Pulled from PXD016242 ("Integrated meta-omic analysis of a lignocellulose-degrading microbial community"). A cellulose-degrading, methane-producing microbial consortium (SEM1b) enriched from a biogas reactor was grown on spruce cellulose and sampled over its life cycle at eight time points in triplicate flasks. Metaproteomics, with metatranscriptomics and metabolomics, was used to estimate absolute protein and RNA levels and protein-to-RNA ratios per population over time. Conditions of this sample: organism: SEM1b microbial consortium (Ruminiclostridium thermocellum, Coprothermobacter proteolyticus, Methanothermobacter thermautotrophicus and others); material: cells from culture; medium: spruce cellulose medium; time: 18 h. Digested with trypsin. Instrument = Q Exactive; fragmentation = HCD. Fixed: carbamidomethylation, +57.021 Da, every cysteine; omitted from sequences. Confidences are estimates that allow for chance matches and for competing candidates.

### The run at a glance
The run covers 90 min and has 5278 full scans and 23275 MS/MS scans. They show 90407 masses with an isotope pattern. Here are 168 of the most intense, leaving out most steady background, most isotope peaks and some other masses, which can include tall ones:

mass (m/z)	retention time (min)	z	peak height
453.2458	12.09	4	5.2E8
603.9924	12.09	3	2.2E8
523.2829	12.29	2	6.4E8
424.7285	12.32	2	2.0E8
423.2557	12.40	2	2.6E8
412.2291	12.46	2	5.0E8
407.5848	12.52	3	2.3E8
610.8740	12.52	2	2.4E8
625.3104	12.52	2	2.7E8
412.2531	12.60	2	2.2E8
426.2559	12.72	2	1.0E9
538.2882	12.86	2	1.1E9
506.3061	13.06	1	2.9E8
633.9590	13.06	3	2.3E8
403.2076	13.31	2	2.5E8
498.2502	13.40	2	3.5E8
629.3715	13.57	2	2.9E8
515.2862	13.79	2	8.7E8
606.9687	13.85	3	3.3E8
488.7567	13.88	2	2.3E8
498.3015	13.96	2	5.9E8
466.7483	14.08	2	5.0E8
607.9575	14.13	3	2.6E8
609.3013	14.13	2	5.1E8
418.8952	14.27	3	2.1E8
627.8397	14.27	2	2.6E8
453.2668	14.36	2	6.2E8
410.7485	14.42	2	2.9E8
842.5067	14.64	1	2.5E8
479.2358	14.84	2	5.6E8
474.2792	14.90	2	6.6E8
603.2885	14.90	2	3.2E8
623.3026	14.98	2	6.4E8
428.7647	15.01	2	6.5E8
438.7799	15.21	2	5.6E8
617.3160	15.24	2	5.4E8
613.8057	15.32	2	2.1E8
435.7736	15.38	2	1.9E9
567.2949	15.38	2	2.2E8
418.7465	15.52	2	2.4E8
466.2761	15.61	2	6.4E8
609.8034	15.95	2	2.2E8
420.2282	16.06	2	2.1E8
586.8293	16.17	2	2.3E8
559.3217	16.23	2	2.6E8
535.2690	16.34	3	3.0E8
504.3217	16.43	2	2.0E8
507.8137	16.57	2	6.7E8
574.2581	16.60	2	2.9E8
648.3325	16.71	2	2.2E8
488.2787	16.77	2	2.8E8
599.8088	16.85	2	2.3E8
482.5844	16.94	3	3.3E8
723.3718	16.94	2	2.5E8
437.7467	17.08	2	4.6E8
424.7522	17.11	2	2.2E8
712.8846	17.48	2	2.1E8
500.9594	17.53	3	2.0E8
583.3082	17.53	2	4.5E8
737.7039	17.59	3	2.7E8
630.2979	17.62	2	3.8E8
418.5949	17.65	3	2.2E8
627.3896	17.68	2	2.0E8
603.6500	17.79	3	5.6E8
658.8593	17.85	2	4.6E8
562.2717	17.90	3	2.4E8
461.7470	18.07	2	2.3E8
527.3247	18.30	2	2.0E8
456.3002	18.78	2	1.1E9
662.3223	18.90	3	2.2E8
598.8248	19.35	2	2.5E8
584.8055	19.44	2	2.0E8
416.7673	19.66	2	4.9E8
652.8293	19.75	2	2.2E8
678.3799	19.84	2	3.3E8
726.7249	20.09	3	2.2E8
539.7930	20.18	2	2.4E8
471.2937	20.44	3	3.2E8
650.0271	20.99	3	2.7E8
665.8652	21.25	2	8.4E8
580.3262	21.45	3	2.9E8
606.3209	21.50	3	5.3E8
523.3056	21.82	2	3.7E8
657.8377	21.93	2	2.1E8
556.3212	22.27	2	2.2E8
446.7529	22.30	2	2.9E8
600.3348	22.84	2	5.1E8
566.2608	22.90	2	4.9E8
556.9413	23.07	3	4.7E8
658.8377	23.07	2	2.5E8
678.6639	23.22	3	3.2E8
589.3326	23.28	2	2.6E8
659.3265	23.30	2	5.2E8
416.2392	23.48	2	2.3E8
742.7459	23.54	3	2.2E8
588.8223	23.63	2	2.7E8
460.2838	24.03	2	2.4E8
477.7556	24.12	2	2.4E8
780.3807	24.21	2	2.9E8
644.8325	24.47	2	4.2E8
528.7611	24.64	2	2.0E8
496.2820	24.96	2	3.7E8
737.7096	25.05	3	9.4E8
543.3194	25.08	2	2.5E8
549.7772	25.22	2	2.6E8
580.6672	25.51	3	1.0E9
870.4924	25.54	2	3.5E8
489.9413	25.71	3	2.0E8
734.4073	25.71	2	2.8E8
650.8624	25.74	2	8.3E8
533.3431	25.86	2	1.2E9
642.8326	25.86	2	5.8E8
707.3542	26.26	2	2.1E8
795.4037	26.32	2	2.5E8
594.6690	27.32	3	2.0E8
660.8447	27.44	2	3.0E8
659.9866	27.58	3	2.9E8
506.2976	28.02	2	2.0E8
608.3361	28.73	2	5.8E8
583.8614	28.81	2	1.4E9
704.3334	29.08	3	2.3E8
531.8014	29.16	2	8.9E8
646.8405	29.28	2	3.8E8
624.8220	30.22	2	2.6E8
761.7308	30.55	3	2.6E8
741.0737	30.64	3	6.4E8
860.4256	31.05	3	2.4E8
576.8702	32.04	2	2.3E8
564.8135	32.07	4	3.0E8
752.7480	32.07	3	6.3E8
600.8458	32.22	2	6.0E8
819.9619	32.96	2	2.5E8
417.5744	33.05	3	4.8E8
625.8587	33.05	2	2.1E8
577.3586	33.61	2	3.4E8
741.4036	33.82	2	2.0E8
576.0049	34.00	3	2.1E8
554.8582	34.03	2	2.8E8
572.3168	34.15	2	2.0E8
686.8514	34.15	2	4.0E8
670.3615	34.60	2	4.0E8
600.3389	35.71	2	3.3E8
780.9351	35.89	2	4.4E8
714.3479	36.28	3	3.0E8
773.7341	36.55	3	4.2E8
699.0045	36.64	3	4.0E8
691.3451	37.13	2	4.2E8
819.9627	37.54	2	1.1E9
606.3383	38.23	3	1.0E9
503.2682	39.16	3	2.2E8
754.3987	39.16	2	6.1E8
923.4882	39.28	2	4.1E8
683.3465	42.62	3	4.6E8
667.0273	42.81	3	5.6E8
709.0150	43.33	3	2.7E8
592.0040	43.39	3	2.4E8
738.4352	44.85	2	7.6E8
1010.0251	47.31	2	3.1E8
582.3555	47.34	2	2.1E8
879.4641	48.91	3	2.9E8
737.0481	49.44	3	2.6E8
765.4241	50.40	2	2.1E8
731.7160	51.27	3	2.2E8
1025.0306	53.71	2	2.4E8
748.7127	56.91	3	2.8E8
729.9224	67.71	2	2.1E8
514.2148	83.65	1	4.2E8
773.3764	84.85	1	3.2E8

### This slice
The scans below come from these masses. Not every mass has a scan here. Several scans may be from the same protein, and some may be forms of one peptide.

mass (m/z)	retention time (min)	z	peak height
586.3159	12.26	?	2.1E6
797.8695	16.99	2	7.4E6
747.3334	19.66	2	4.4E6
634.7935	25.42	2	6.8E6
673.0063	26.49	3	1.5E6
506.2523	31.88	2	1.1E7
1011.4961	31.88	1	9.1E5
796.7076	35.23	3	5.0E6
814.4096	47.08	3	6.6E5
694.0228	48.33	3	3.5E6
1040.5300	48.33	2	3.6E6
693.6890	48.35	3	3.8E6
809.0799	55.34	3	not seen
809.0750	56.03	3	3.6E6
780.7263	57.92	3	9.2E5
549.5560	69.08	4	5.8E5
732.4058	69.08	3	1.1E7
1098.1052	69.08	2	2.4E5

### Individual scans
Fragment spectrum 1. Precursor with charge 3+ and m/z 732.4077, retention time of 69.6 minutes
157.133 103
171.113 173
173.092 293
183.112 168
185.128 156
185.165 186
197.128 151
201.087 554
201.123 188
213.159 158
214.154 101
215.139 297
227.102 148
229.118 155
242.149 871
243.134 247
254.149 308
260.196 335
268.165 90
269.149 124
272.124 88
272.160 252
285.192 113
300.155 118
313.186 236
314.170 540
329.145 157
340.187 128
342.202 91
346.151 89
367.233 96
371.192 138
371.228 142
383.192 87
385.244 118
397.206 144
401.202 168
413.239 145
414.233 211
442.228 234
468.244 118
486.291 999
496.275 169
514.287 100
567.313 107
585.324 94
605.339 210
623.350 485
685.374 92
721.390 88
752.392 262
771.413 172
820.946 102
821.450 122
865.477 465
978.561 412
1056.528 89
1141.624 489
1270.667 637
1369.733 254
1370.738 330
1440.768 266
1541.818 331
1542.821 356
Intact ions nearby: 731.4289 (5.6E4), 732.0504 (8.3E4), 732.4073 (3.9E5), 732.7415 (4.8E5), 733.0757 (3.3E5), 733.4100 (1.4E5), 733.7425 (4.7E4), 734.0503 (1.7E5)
Possible sequences:
1) KILDAIGDVEGLSLRDLPDR	90%
From: Putative PLP-dependent enzyme possibly involved in cell wall biogenesis (Anamo_0328, I4BUM8, Acetomicrobium mobile)
What each peak is: 685.374 -> y12^2 | 771.413 -> y6 | 1141.624 -> y10 | 1270.667 -> y11 | 1369.733 -> y12 | 1370.738 -> y12 13C | 1541.818 -> y14 | 1542.821 -> y14 13C

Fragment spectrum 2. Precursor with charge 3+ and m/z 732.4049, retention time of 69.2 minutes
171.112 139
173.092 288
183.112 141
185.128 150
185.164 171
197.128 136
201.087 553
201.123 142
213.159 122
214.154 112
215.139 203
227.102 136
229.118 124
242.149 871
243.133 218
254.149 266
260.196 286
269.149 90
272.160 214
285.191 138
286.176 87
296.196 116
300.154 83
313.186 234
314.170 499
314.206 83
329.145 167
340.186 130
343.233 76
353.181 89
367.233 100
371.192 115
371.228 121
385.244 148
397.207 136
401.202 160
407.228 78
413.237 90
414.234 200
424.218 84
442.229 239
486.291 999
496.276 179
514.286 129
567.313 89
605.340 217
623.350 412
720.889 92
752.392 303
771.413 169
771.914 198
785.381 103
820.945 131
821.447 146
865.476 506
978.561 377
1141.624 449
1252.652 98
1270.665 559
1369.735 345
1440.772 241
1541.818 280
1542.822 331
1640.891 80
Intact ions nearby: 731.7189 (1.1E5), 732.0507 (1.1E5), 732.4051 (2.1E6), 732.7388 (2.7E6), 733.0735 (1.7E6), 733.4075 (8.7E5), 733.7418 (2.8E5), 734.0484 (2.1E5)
Same precursor as scan 1 and at about the same time. The peaks in common include scan 1's y6, y10, y11 and y12.
Possible sequences:
1) KILDAIGDVEGLSLRDLPDR	90%
From: Putative PLP-dependent enzyme possibly involved in cell wall biogenesis (Anamo_0328, I4BUM8, Acetomicrobium mobile)
What each peak is: 771.413 -> y6 | 1141.624 -> y10 | 1252.652 -> y11-H2O | 1270.665 -> y11 | 1369.735 -> y12

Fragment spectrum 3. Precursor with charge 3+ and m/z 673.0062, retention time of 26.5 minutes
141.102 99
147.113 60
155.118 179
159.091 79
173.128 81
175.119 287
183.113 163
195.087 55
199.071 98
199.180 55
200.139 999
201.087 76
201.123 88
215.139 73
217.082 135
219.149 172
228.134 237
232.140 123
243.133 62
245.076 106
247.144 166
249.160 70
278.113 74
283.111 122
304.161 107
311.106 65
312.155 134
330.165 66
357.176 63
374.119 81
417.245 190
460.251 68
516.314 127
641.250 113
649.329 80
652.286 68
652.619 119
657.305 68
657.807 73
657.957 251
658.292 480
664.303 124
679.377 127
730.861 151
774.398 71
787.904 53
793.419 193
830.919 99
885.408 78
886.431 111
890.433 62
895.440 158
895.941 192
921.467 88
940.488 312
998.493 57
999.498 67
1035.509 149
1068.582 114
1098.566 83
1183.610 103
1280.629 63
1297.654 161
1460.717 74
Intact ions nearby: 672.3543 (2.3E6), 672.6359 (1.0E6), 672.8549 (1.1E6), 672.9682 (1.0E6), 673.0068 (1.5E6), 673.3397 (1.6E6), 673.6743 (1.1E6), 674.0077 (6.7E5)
Possible sequences:
1) NIESLYNDKFNYVIER	99%
From: Peptidase M16 domain protein (TEPIRE1_1230, F4LT06, Tepidanaerobacter acetatoxydans)
What each peak is: 173.128 -> internal SL-CO | 175.119 -> y1 | 183.113 -> internal SL-H2O | 199.071 -> internal ES-H2O | 200.139 -> a2 | 201.123 -> internal SL | 215.139 -> internal IE-CO | 217.082 -> internal ES | 228.134 -> b2 | 243.133 -> internal IE | 278.113 -> internal YN | 304.161 -> y2 | 312.155 -> internal IES-H2O | 330.165 -> internal IES | 357.176 -> b3 | 417.245 -> y3 | 516.314 -> y4 | 649.329 -> y10^2 | 679.377 -> y5 | 730.861 -> y11^2 | 793.419 -> y6 | 830.919 -> y13^2 | 886.431 -> y14-H2O^2 | 895.440 -> y14^2 | 895.941 -> y14^2 13C | 940.488 -> y7 | 1068.582 -> y8 | 1183.610 -> y9 | 1280.629 -> y10-NH3 | 1297.654 -> y10 | 1460.717 -> y11

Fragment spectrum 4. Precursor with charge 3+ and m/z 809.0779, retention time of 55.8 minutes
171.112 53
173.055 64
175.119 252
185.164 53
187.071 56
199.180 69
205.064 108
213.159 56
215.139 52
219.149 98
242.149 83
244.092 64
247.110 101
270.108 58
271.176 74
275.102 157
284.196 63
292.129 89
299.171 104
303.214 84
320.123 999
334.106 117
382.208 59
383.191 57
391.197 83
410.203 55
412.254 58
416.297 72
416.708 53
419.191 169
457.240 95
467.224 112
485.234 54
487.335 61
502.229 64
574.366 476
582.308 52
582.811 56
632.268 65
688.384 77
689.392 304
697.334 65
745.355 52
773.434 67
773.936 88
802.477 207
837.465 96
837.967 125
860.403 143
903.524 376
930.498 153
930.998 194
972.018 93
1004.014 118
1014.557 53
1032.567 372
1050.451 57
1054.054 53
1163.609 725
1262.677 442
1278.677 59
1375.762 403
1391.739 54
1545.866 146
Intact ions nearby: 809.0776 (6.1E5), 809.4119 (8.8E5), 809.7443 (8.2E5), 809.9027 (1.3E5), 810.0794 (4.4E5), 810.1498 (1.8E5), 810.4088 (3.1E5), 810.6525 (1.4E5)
Possible sequences:
1) DGFVMGEGAGIIIMETLDSALKR with an M+2 precursor	90%
From: 3-oxoacyl-[acyl-carrier-protein] synthase 2 (fabF, F4LTK8, Tepidanaerobacter acetatoxydans)
What each peak is: 171.112 -> internal GI | 173.055 -> b2 | 175.119 -> y1 | 187.071 -> internal GE | 215.139 -> internal TL | 242.149 -> internal AGI | 244.092 -> internal GEG | 284.196 -> internal GII | 292.129 -> a3 | 299.171 -> internal GAGI | 303.214 -> y2 | 320.123 -> b3 | 391.197 -> a4 | 416.297 -> y3 | 419.191 -> b4 | 487.335 -> y4 | 574.366 -> y5 | 582.308 -> y10^2 | 582.811 -> y10^2 13C | 689.392 -> y6 | 802.477 -> y7 | 903.524 -> y8 | 1014.557 -> y9-H2O | 1032.567 -> y9 | 1163.609 -> y10

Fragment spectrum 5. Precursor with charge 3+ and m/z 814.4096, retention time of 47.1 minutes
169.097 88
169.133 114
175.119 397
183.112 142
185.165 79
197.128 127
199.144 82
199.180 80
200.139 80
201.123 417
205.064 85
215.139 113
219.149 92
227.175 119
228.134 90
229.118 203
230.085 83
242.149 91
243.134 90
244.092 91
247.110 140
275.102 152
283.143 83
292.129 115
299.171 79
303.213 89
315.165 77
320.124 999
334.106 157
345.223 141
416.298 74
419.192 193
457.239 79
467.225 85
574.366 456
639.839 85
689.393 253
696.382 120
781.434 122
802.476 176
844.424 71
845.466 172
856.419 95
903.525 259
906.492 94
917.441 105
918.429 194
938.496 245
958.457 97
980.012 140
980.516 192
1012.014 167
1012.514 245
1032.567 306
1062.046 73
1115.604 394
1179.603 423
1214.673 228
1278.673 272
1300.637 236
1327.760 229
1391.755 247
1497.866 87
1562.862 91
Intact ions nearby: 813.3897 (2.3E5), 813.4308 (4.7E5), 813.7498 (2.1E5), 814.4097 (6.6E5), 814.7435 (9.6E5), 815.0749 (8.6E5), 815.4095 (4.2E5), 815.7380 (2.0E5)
Possible sequences:
1) DGFVMGEGAGIIIM(+15.99)ETLDSALKR with an M+2 precursor	90%
From: 3-oxoacyl-[acyl-carrier-protein] synthase 2 (fabF, F4LTK8, Tepidanaerobacter acetatoxydans)
What each peak is: 175.119 -> y1 | 200.139 -> y3-NH3^2 | 242.149 -> internal AGI | 244.092 -> internal GEG | 292.129 -> a3 | 299.171 -> internal GAGI | 303.213 -> y2 | 320.124 -> b3 | 416.298 -> y3 | 419.192 -> b4 | 574.366 -> y5 | 689.393 -> y6 | 802.476 -> y7 | 903.525 -> y8 | 1032.567 -> y9 | 1115.604 -> y10-CH4SO | 1179.603 -> y10

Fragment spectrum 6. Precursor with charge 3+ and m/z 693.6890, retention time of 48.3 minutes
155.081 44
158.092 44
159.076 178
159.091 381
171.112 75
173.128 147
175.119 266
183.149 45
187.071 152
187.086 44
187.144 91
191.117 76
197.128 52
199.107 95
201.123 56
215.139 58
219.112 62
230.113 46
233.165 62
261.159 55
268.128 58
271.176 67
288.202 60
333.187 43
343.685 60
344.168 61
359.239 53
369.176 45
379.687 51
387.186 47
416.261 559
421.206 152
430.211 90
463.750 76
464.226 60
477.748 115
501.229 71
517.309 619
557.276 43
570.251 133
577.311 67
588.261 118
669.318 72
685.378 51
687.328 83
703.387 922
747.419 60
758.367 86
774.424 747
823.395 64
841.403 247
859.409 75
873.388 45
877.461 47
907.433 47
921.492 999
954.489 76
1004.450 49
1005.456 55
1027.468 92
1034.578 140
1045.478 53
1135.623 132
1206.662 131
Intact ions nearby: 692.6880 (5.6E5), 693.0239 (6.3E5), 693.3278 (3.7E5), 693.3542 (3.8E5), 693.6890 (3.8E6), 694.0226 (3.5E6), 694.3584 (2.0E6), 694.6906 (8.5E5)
Possible sequences:
1) GEPTSTNSVATIFAWTGALR	99%
From: Isocitrate dehydrogenase [NADP] (icd, L7VQD5, Thermoclostridium stercorarium)
What each peak is: 158.092 -> y1-NH3 | 159.076 -> a2 | 159.091 -> W immonium | 171.112 -> internal VA | 175.119 -> y1 | 187.071 -> b2 | 187.144 -> internal TI-CO | 191.117 -> internal FA-CO | 197.128 -> internal TI-H2O | 199.107 -> internal PT | 215.139 -> internal TI | 219.112 -> internal FA | 230.113 -> internal TGA | 233.165 -> internal IF-CO | 261.159 -> internal IF | 271.176 -> y2-NH3 | 288.202 -> y2 | 343.685 -> y6-NH3^2 | 359.239 -> y3 | 387.186 -> internal PTST | 416.261 -> y4 | 501.229 -> internal PTSTN | 517.309 -> y5 | 588.261 -> internal PTSTNS | 685.378 -> y6-H2O | 703.387 -> y6 | 774.424 -> y7 | 873.388 -> b9 | 921.492 -> y8 | 1027.468 -> b11-H2O | 1034.578 -> y9 | 1045.478 -> b11 | 1135.623 -> y10 | 1206.662 -> y11

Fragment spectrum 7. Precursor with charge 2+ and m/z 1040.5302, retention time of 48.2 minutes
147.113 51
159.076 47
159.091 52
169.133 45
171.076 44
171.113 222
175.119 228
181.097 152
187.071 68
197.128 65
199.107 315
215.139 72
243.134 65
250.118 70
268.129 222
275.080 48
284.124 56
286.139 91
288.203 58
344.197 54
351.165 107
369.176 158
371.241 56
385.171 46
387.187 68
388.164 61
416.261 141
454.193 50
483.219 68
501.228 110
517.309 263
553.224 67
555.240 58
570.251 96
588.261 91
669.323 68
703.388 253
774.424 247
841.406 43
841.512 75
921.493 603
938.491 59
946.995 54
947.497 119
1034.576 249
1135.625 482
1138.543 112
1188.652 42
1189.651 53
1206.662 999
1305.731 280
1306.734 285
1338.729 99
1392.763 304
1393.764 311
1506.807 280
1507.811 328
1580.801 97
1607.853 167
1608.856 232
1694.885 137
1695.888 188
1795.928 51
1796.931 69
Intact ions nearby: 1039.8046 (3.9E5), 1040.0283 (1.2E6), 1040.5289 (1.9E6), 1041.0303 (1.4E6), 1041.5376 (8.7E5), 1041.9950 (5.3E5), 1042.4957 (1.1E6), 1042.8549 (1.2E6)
Possible sequences:
1) GEPTSTNSVATIFAWTGALR with an M+1 precursor	99%
From: Isocitrate dehydrogenase [NADP] (icd, L7VQD5, Thermoclostridium stercorarium)
What each peak is: 159.076 -> a2 | 159.091 -> W immonium | 171.113 -> internal VA | 175.119 -> y1 | 181.097 -> internal PT-H2O | 187.071 -> b2 | 197.128 -> internal TI-H2O | 199.107 -> internal PT | 215.139 -> internal TI | 268.129 -> internal PTS-H2O | 284.124 -> b3 | 286.139 -> internal PTS | 288.203 -> y2 | 385.171 -> b4 | 387.187 -> internal PTST | 416.261 -> y4 | 454.193 -> b5-H2O | 501.228 -> internal PTSTN | 517.309 -> y5 | 555.240 -> b6-H2O | 588.261 -> internal PTSTNS | 703.388 -> y6 | 774.424 -> y7 | 921.493 -> y8 | 938.491 -> y18-NH3^2 | 946.995 -> y18^2 | 947.497 -> y18^2 13C | 1034.576 -> y9 | 1135.625 -> y10 | 1188.652 -> y11-H2O | 1189.651 -> y11-H2O 13C | 1206.662 -> y11 | 1305.731 -> y12 | 1306.734 -> y12 13C | 1392.763 -> y13 | 1393.764 -> y13 13C | 1506.807 -> y14 | 1507.811 -> y14 13C | 1607.853 -> y15 | 1608.856 -> y15 13C | 1694.885 -> y16 | 1695.888 -> y16 13C | 1795.928 -> y17 | 1796.931 -> y17 13C

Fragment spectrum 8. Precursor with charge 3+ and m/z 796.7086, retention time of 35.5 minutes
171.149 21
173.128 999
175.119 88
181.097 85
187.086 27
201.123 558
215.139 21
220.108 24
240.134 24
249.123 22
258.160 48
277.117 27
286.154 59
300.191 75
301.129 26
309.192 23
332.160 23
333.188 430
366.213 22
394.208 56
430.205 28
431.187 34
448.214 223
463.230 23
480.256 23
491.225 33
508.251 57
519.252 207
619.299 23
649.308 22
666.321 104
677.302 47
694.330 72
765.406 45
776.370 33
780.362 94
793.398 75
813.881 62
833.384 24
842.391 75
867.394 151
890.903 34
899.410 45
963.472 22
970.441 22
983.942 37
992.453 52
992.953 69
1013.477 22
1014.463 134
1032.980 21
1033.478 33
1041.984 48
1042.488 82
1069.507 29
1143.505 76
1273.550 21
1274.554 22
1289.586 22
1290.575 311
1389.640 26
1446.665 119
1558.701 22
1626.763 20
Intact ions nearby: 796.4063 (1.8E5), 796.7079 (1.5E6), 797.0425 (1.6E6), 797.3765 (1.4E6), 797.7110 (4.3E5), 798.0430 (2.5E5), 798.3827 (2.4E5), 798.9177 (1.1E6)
Possible sequences: no peptide assigned

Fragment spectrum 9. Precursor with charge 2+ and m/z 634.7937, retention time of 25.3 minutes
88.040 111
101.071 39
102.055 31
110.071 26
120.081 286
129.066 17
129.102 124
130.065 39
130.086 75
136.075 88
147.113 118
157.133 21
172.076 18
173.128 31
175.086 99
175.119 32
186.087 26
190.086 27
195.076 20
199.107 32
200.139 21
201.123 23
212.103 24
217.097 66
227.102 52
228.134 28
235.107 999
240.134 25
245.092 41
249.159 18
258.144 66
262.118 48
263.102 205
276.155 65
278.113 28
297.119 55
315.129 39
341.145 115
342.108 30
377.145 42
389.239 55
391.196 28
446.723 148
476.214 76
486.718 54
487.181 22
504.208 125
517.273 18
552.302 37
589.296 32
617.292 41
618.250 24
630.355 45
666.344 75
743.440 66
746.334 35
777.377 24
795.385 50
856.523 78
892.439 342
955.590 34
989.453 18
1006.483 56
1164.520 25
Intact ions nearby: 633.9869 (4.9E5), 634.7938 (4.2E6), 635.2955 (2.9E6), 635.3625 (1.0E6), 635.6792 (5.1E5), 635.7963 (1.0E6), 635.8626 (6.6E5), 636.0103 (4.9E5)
Possible sequences:
1) DFNPENYIEK	99%
From: 3-oxoacyl-[acyl-carrier-protein] synthase 2 (fabF, F4LTK8, Tepidanaerobacter acetatoxydans)
What each peak is: 88.040 -> a1 | 102.055 -> E immonium | 120.081 -> F immonium | 129.102 -> y1-H2O | 130.086 -> y1-NH3 | 136.075 -> Y immonium | 147.113 -> y1 | 199.107 -> internal PE-CO | 212.103 -> internal NP | 227.102 -> internal PE | 235.107 -> a2 | 245.092 -> b2-H2O | 258.144 -> y2-H2O | 262.118 -> internal FN | 263.102 -> b2 | 276.155 -> y2 | 278.113 -> internal NY | 341.145 -> internal NPE | 377.145 -> b3 | 389.239 -> y3 | 391.196 -> internal NYI | 446.723 -> y7^2 | 504.208 -> internal PENY | 552.302 -> y4 | 617.292 -> internal PENYI | 666.344 -> y5 | 746.334 -> internal PENYIE | 777.377 -> y6-H2O | 795.385 -> y6 | 892.439 -> y7 | 989.453 -> y8-NH3 | 1006.483 -> y8
Probable second peptide in the scan: EGQVLLLENVR, 2+, precursor 635.36. Ions: 175.119 -> y1 | 315.129 -> b3 | 517.273 -> y4 | 630.355 -> y5 | 743.440 -> y6 | 856.523 -> y7 | 955.590 -> y8

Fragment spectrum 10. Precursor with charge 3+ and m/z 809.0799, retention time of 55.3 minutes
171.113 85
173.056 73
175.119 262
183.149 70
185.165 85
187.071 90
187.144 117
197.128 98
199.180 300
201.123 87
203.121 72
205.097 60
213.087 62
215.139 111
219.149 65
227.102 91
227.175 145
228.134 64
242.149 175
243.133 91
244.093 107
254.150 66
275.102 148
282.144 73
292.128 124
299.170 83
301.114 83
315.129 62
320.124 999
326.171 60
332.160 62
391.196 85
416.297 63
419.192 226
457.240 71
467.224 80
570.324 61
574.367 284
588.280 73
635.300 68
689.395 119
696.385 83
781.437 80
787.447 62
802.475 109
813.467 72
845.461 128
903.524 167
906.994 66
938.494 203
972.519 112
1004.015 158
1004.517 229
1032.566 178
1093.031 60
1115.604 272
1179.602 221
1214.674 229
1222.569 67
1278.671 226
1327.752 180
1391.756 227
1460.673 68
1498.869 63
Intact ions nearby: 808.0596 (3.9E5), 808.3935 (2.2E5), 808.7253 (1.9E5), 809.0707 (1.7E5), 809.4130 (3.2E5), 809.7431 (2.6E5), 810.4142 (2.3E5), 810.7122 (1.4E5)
Possible sequences:
1) DGFVMGEGAGIIIMETLDSALKR with an M+2 precursor	90%
From: 3-oxoacyl-[acyl-carrier-protein] synthase 2 (fabF, F4LTK8, Tepidanaerobacter acetatoxydans)
What each peak is: 173.056 -> b2 | 175.119 -> y1 | 242.149 -> internal AGI | 244.093 -> internal GEG | 292.128 -> a3 | 299.170 -> internal GAGI | 315.129 -> internal GEGA | 320.124 -> b3 | 391.196 -> a4 | 416.297 -> y3 | 419.192 -> b4 | 574.367 -> y5 | 689.395 -> y6 | 802.475 -> y7 | 903.524 -> y8 | 1032.566 -> y9

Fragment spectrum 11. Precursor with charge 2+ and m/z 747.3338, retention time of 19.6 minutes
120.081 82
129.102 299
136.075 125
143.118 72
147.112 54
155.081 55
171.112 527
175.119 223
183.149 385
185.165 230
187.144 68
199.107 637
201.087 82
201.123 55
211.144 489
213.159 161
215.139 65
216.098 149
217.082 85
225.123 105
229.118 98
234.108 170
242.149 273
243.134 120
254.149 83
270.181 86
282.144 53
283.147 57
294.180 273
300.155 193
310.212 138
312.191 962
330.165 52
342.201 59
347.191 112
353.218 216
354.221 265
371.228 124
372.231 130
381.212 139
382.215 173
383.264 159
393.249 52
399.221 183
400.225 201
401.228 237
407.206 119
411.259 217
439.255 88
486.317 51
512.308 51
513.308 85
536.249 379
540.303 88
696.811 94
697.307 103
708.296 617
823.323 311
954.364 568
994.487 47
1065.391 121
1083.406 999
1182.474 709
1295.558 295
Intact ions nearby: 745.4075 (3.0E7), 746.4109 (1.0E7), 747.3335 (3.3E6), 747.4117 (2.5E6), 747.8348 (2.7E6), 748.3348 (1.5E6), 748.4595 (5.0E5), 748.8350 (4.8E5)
Possible sequences:
1) TPLVEMDGDEMTR	99%
From: Isocitrate dehydrogenase [NADP] (icd, L7VQD5, Thermoclostridium stercorarium)
What each peak is: 171.112 -> a2 | 175.119 -> y1 | 183.149 -> internal PL-CO | 185.165 -> internal LV-CO | 199.107 -> b2 | 201.123 -> internal VE-CO | 211.144 -> internal PL | 213.159 -> internal LV | 229.118 -> internal VE | 294.180 -> b3-H2O | 310.212 -> internal PLV | 312.191 -> b3 | 342.201 -> internal LVE | 383.264 -> a4 | 393.249 -> b4-H2O | 407.206 -> y3 | 411.259 -> b4 | 439.255 -> internal PLVE | 512.308 -> a5 | 536.249 -> y4 | 540.303 -> b5 | 696.811 -> y12^2 | 697.307 -> y12^2 13C | 708.296 -> y6 | 823.323 -> y7 | 954.364 -> y8 | 1065.391 -> y9-H2O | 1083.406 -> y9 | 1182.474 -> y10 | 1295.558 -> y11

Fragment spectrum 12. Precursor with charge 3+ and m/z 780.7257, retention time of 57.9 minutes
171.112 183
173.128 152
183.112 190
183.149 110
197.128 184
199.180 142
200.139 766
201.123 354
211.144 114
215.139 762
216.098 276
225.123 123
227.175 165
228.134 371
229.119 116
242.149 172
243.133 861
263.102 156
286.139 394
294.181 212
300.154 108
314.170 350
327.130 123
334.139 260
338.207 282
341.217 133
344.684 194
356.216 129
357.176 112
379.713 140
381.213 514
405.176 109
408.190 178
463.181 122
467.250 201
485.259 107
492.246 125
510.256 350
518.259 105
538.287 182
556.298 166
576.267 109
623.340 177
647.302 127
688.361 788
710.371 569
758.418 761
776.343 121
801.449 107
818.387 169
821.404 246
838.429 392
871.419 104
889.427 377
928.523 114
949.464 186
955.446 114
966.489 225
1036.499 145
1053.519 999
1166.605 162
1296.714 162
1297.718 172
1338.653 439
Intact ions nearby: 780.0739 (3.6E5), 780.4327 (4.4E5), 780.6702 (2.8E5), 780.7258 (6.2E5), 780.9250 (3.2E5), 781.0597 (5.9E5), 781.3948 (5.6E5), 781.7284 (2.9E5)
Possible sequences:
1) EILEAFDALGDISQQSLESFK	99%
From: Pilus assembly protein (Cthe_1830, A3DGH2, Acetivibrio thermocellus)
What each peak is: 171.112 -> internal LG | 173.128 -> internal IS-CO | 183.112 -> internal IS-H2O | 199.180 -> internal IL-CO | 201.123 -> internal IS | 215.139 -> a2 | 216.098 -> internal SQ | 225.123 -> b2-H2O | 227.175 -> internal IL | 229.119 -> internal DI | 242.149 -> internal ALG | 243.133 -> b2 | 263.102 -> internal FD | 286.139 -> internal LGD | 294.181 -> y2 | 300.154 -> internal DAL | 314.170 -> internal LEA | 334.139 -> internal AFD | 338.207 -> b3-H2O | 356.216 -> b3 | 357.176 -> internal DALG | 381.213 -> y3 | 405.176 -> internal AFDA | 463.181 -> internal EAFD | 467.250 -> b4-H2O | 485.259 -> b4 | 492.246 -> y4-H2O | 510.256 -> y4 | 518.259 -> y9-H2O^2 | 538.287 -> b5-H2O | 556.298 -> b5 | 623.340 -> y5 | 710.371 -> y6 | 818.387 -> b7 | 821.404 -> y7-NH3 | 838.429 -> y7 | 871.419 -> b8-H2O | 889.427 -> b8 | 949.464 -> y8-NH3 | 966.489 -> y8 | 1036.499 -> y9-NH3 | 1053.519 -> y9 | 1166.605 -> y10 | 1338.653 -> y12

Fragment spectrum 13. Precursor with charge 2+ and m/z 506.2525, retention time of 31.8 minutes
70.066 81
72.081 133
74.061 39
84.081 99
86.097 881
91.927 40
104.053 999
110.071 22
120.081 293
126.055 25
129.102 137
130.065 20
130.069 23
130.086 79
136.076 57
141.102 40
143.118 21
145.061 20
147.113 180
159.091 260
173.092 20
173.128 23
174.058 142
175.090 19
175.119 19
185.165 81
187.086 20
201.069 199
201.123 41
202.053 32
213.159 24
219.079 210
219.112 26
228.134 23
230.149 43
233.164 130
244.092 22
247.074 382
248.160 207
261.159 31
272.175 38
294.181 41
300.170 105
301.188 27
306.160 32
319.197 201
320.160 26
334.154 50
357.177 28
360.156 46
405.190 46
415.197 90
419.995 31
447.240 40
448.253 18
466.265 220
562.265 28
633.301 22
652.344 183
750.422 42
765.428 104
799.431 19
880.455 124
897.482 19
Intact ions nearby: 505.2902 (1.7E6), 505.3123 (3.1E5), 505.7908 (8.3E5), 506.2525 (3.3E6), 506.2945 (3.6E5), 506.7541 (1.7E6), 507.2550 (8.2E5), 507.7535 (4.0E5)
Possible sequences:
1) MDLWFATK	99%
From: Isocitrate dehydrogenase [NADP] (icd, L7VQD5, Thermoclostridium stercorarium)
What each peak is: 74.061 -> T immonium | 84.081 -> K-NH3 immonium | 86.097 -> L/I immonium | 104.053 -> M immonium | 120.081 -> F immonium | 129.102 -> y1-H2O | 130.086 -> y1-NH3 | 147.113 -> y1 | 159.091 -> W immonium | 173.092 -> internal AT | 219.079 -> a2 | 219.112 -> internal FA | 230.149 -> y2-H2O | 247.074 -> b2 | 248.160 -> y2 | 272.175 -> internal LW-CO | 300.170 -> internal LW | 301.188 -> y3-H2O | 306.160 -> internal WF-CO | 319.197 -> y3 | 320.160 -> internal FAT | 334.154 -> internal WF | 360.156 -> b3 | 405.190 -> internal WFA | 415.197 -> internal DLW | 447.240 -> internal LWF | 448.253 -> y4-H2O | 466.265 -> y4 | 562.265 -> internal DLWF | 652.344 -> y5 | 765.428 -> y6 | 880.455 -> y7

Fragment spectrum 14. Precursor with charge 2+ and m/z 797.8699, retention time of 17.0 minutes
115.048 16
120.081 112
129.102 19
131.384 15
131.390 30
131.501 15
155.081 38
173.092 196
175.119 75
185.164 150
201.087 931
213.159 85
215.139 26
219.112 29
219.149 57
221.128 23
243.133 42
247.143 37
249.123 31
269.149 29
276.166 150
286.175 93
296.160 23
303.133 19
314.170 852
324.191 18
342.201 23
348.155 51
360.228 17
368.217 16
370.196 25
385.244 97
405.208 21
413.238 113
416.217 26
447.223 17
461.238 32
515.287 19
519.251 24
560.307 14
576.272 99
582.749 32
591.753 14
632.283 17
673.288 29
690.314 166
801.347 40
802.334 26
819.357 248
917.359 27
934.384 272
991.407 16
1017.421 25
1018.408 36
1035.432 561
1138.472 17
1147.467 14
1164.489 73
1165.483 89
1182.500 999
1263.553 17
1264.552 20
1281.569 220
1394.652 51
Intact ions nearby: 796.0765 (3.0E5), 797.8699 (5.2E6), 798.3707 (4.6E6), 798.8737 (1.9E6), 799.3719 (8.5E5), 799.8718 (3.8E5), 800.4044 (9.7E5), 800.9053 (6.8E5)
Possible sequences:
1) AELVFTDENGNETR	99%
From: Isocitrate dehydrogenase [NADP] (icd, L7VQD5, Thermoclostridium stercorarium)
What each peak is: 120.081 -> F immonium | 173.092 -> a2 | 175.119 -> y1 | 185.164 -> internal LV-CO | 201.087 -> b2 | 213.159 -> internal LV | 215.139 -> internal EL-CO | 219.149 -> internal VF-CO | 221.128 -> internal FT-CO | 243.133 -> internal EL | 247.143 -> internal VF | 249.123 -> internal FT | 276.166 -> y2 | 286.175 -> a3 | 296.160 -> b3-H2O | 314.170 -> b3 | 324.191 -> internal ELV-H2O | 342.201 -> internal ELV | 360.228 -> internal LVF | 385.244 -> a4 | 405.208 -> y3 | 413.238 -> b4 | 519.251 -> y4 | 560.307 -> b5 | 576.272 -> y5 | 582.749 -> y10-H2O^2 | 591.753 -> y10^2 | 632.283 -> y11-H2O^2 | 673.288 -> y6-NH3 | 690.314 -> y6 | 801.347 -> y7-H2O | 802.334 -> y7-NH3 | 819.357 -> y7 | 917.359 -> y8-NH3 | 934.384 -> y8 | 1017.421 -> y9-H2O | 1018.408 -> y9-NH3 | 1035.432 -> y9 | 1164.489 -> y10-H2O | 1165.483 -> y10-NH3 | 1182.500 -> y10 | 1263.553 -> y11-H2O | 1264.552 -> y11-NH3 | 1281.569 -> y11 | 1394.652 -> y12

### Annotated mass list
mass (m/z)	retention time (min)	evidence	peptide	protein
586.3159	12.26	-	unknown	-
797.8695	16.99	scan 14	AELVFTDENGNETR	icd
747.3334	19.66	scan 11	TPLVEMDGDEMTR	icd
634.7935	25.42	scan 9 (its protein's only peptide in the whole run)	DFNPENYIEK	fabF (rests on one peptide)
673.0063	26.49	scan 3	NIESLYNDKFNYVIER	Peptidase M16 domain protein (F4LT06)
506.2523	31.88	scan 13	MDLWFATK	icd
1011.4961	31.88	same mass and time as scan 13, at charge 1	MDLWFATK	icd
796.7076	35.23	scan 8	unknown	-
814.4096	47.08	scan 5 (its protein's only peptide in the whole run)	DGFVMGEGAGIIIM(+15.99)ETLDSALKR with an M+2 precursor	fabF (rests on one peptide)
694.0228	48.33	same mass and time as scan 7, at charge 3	GEPTSTNSVATIFAWTGALR with an M+1 precursor	icd
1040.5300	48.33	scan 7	GEPTSTNSVATIFAWTGALR with an M+1 precursor	icd
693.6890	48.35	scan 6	GEPTSTNSVATIFAWTGALR	icd
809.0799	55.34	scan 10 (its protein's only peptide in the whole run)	DGFVMGEGAGIIIMETLDSALKR with an M+2 precursor	fabF (rests on one peptide)
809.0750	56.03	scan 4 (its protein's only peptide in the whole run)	DGFVMGEGAGIIIMETLDSALKR with an M+2 precursor	fabF (rests on one peptide)
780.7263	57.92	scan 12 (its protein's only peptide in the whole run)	EILEAFDALGDISQQSLESFK	Pilus assembly protein (A3DGH2) (rests on one peptide)
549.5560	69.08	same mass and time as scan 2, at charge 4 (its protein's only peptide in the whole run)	KILDAIGDVEGLSLRDLPDR	Putative PLP-dependent enzyme possibly involved in cell wall biogenesis (I4BUM8) (rests on one peptide)
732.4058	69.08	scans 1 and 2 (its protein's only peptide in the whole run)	KILDAIGDVEGLSLRDLPDR	Putative PLP-dependent enzyme possibly involved in cell wall biogenesis (I4BUM8) (rests on one peptide)
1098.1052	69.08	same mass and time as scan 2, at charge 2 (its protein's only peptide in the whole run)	KILDAIGDVEGLSLRDLPDR	Putative PLP-dependent enzyme possibly involved in cell wall biogenesis (I4BUM8) (rests on one peptide)

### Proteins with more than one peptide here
- Scans 4, 5, 9 and 10: 2 peptides of 3-oxoacyl-[acyl-carrier-protein] synthase 2 (fabF, F4LTK8, Tepidanaerobacter acetatoxydans). These scans cover residues 56-65 and 228-250 of its 413 residues.
- Scans 6, 7, 11, 13 and 14: 4 peptides of Isocitrate dehydrogenase [NADP] (icd, L7VQD5, Thermoclostridium stercorarium). These scans cover residues 8-20, 152-165, 203-210 and 319-338 of its 404 residues.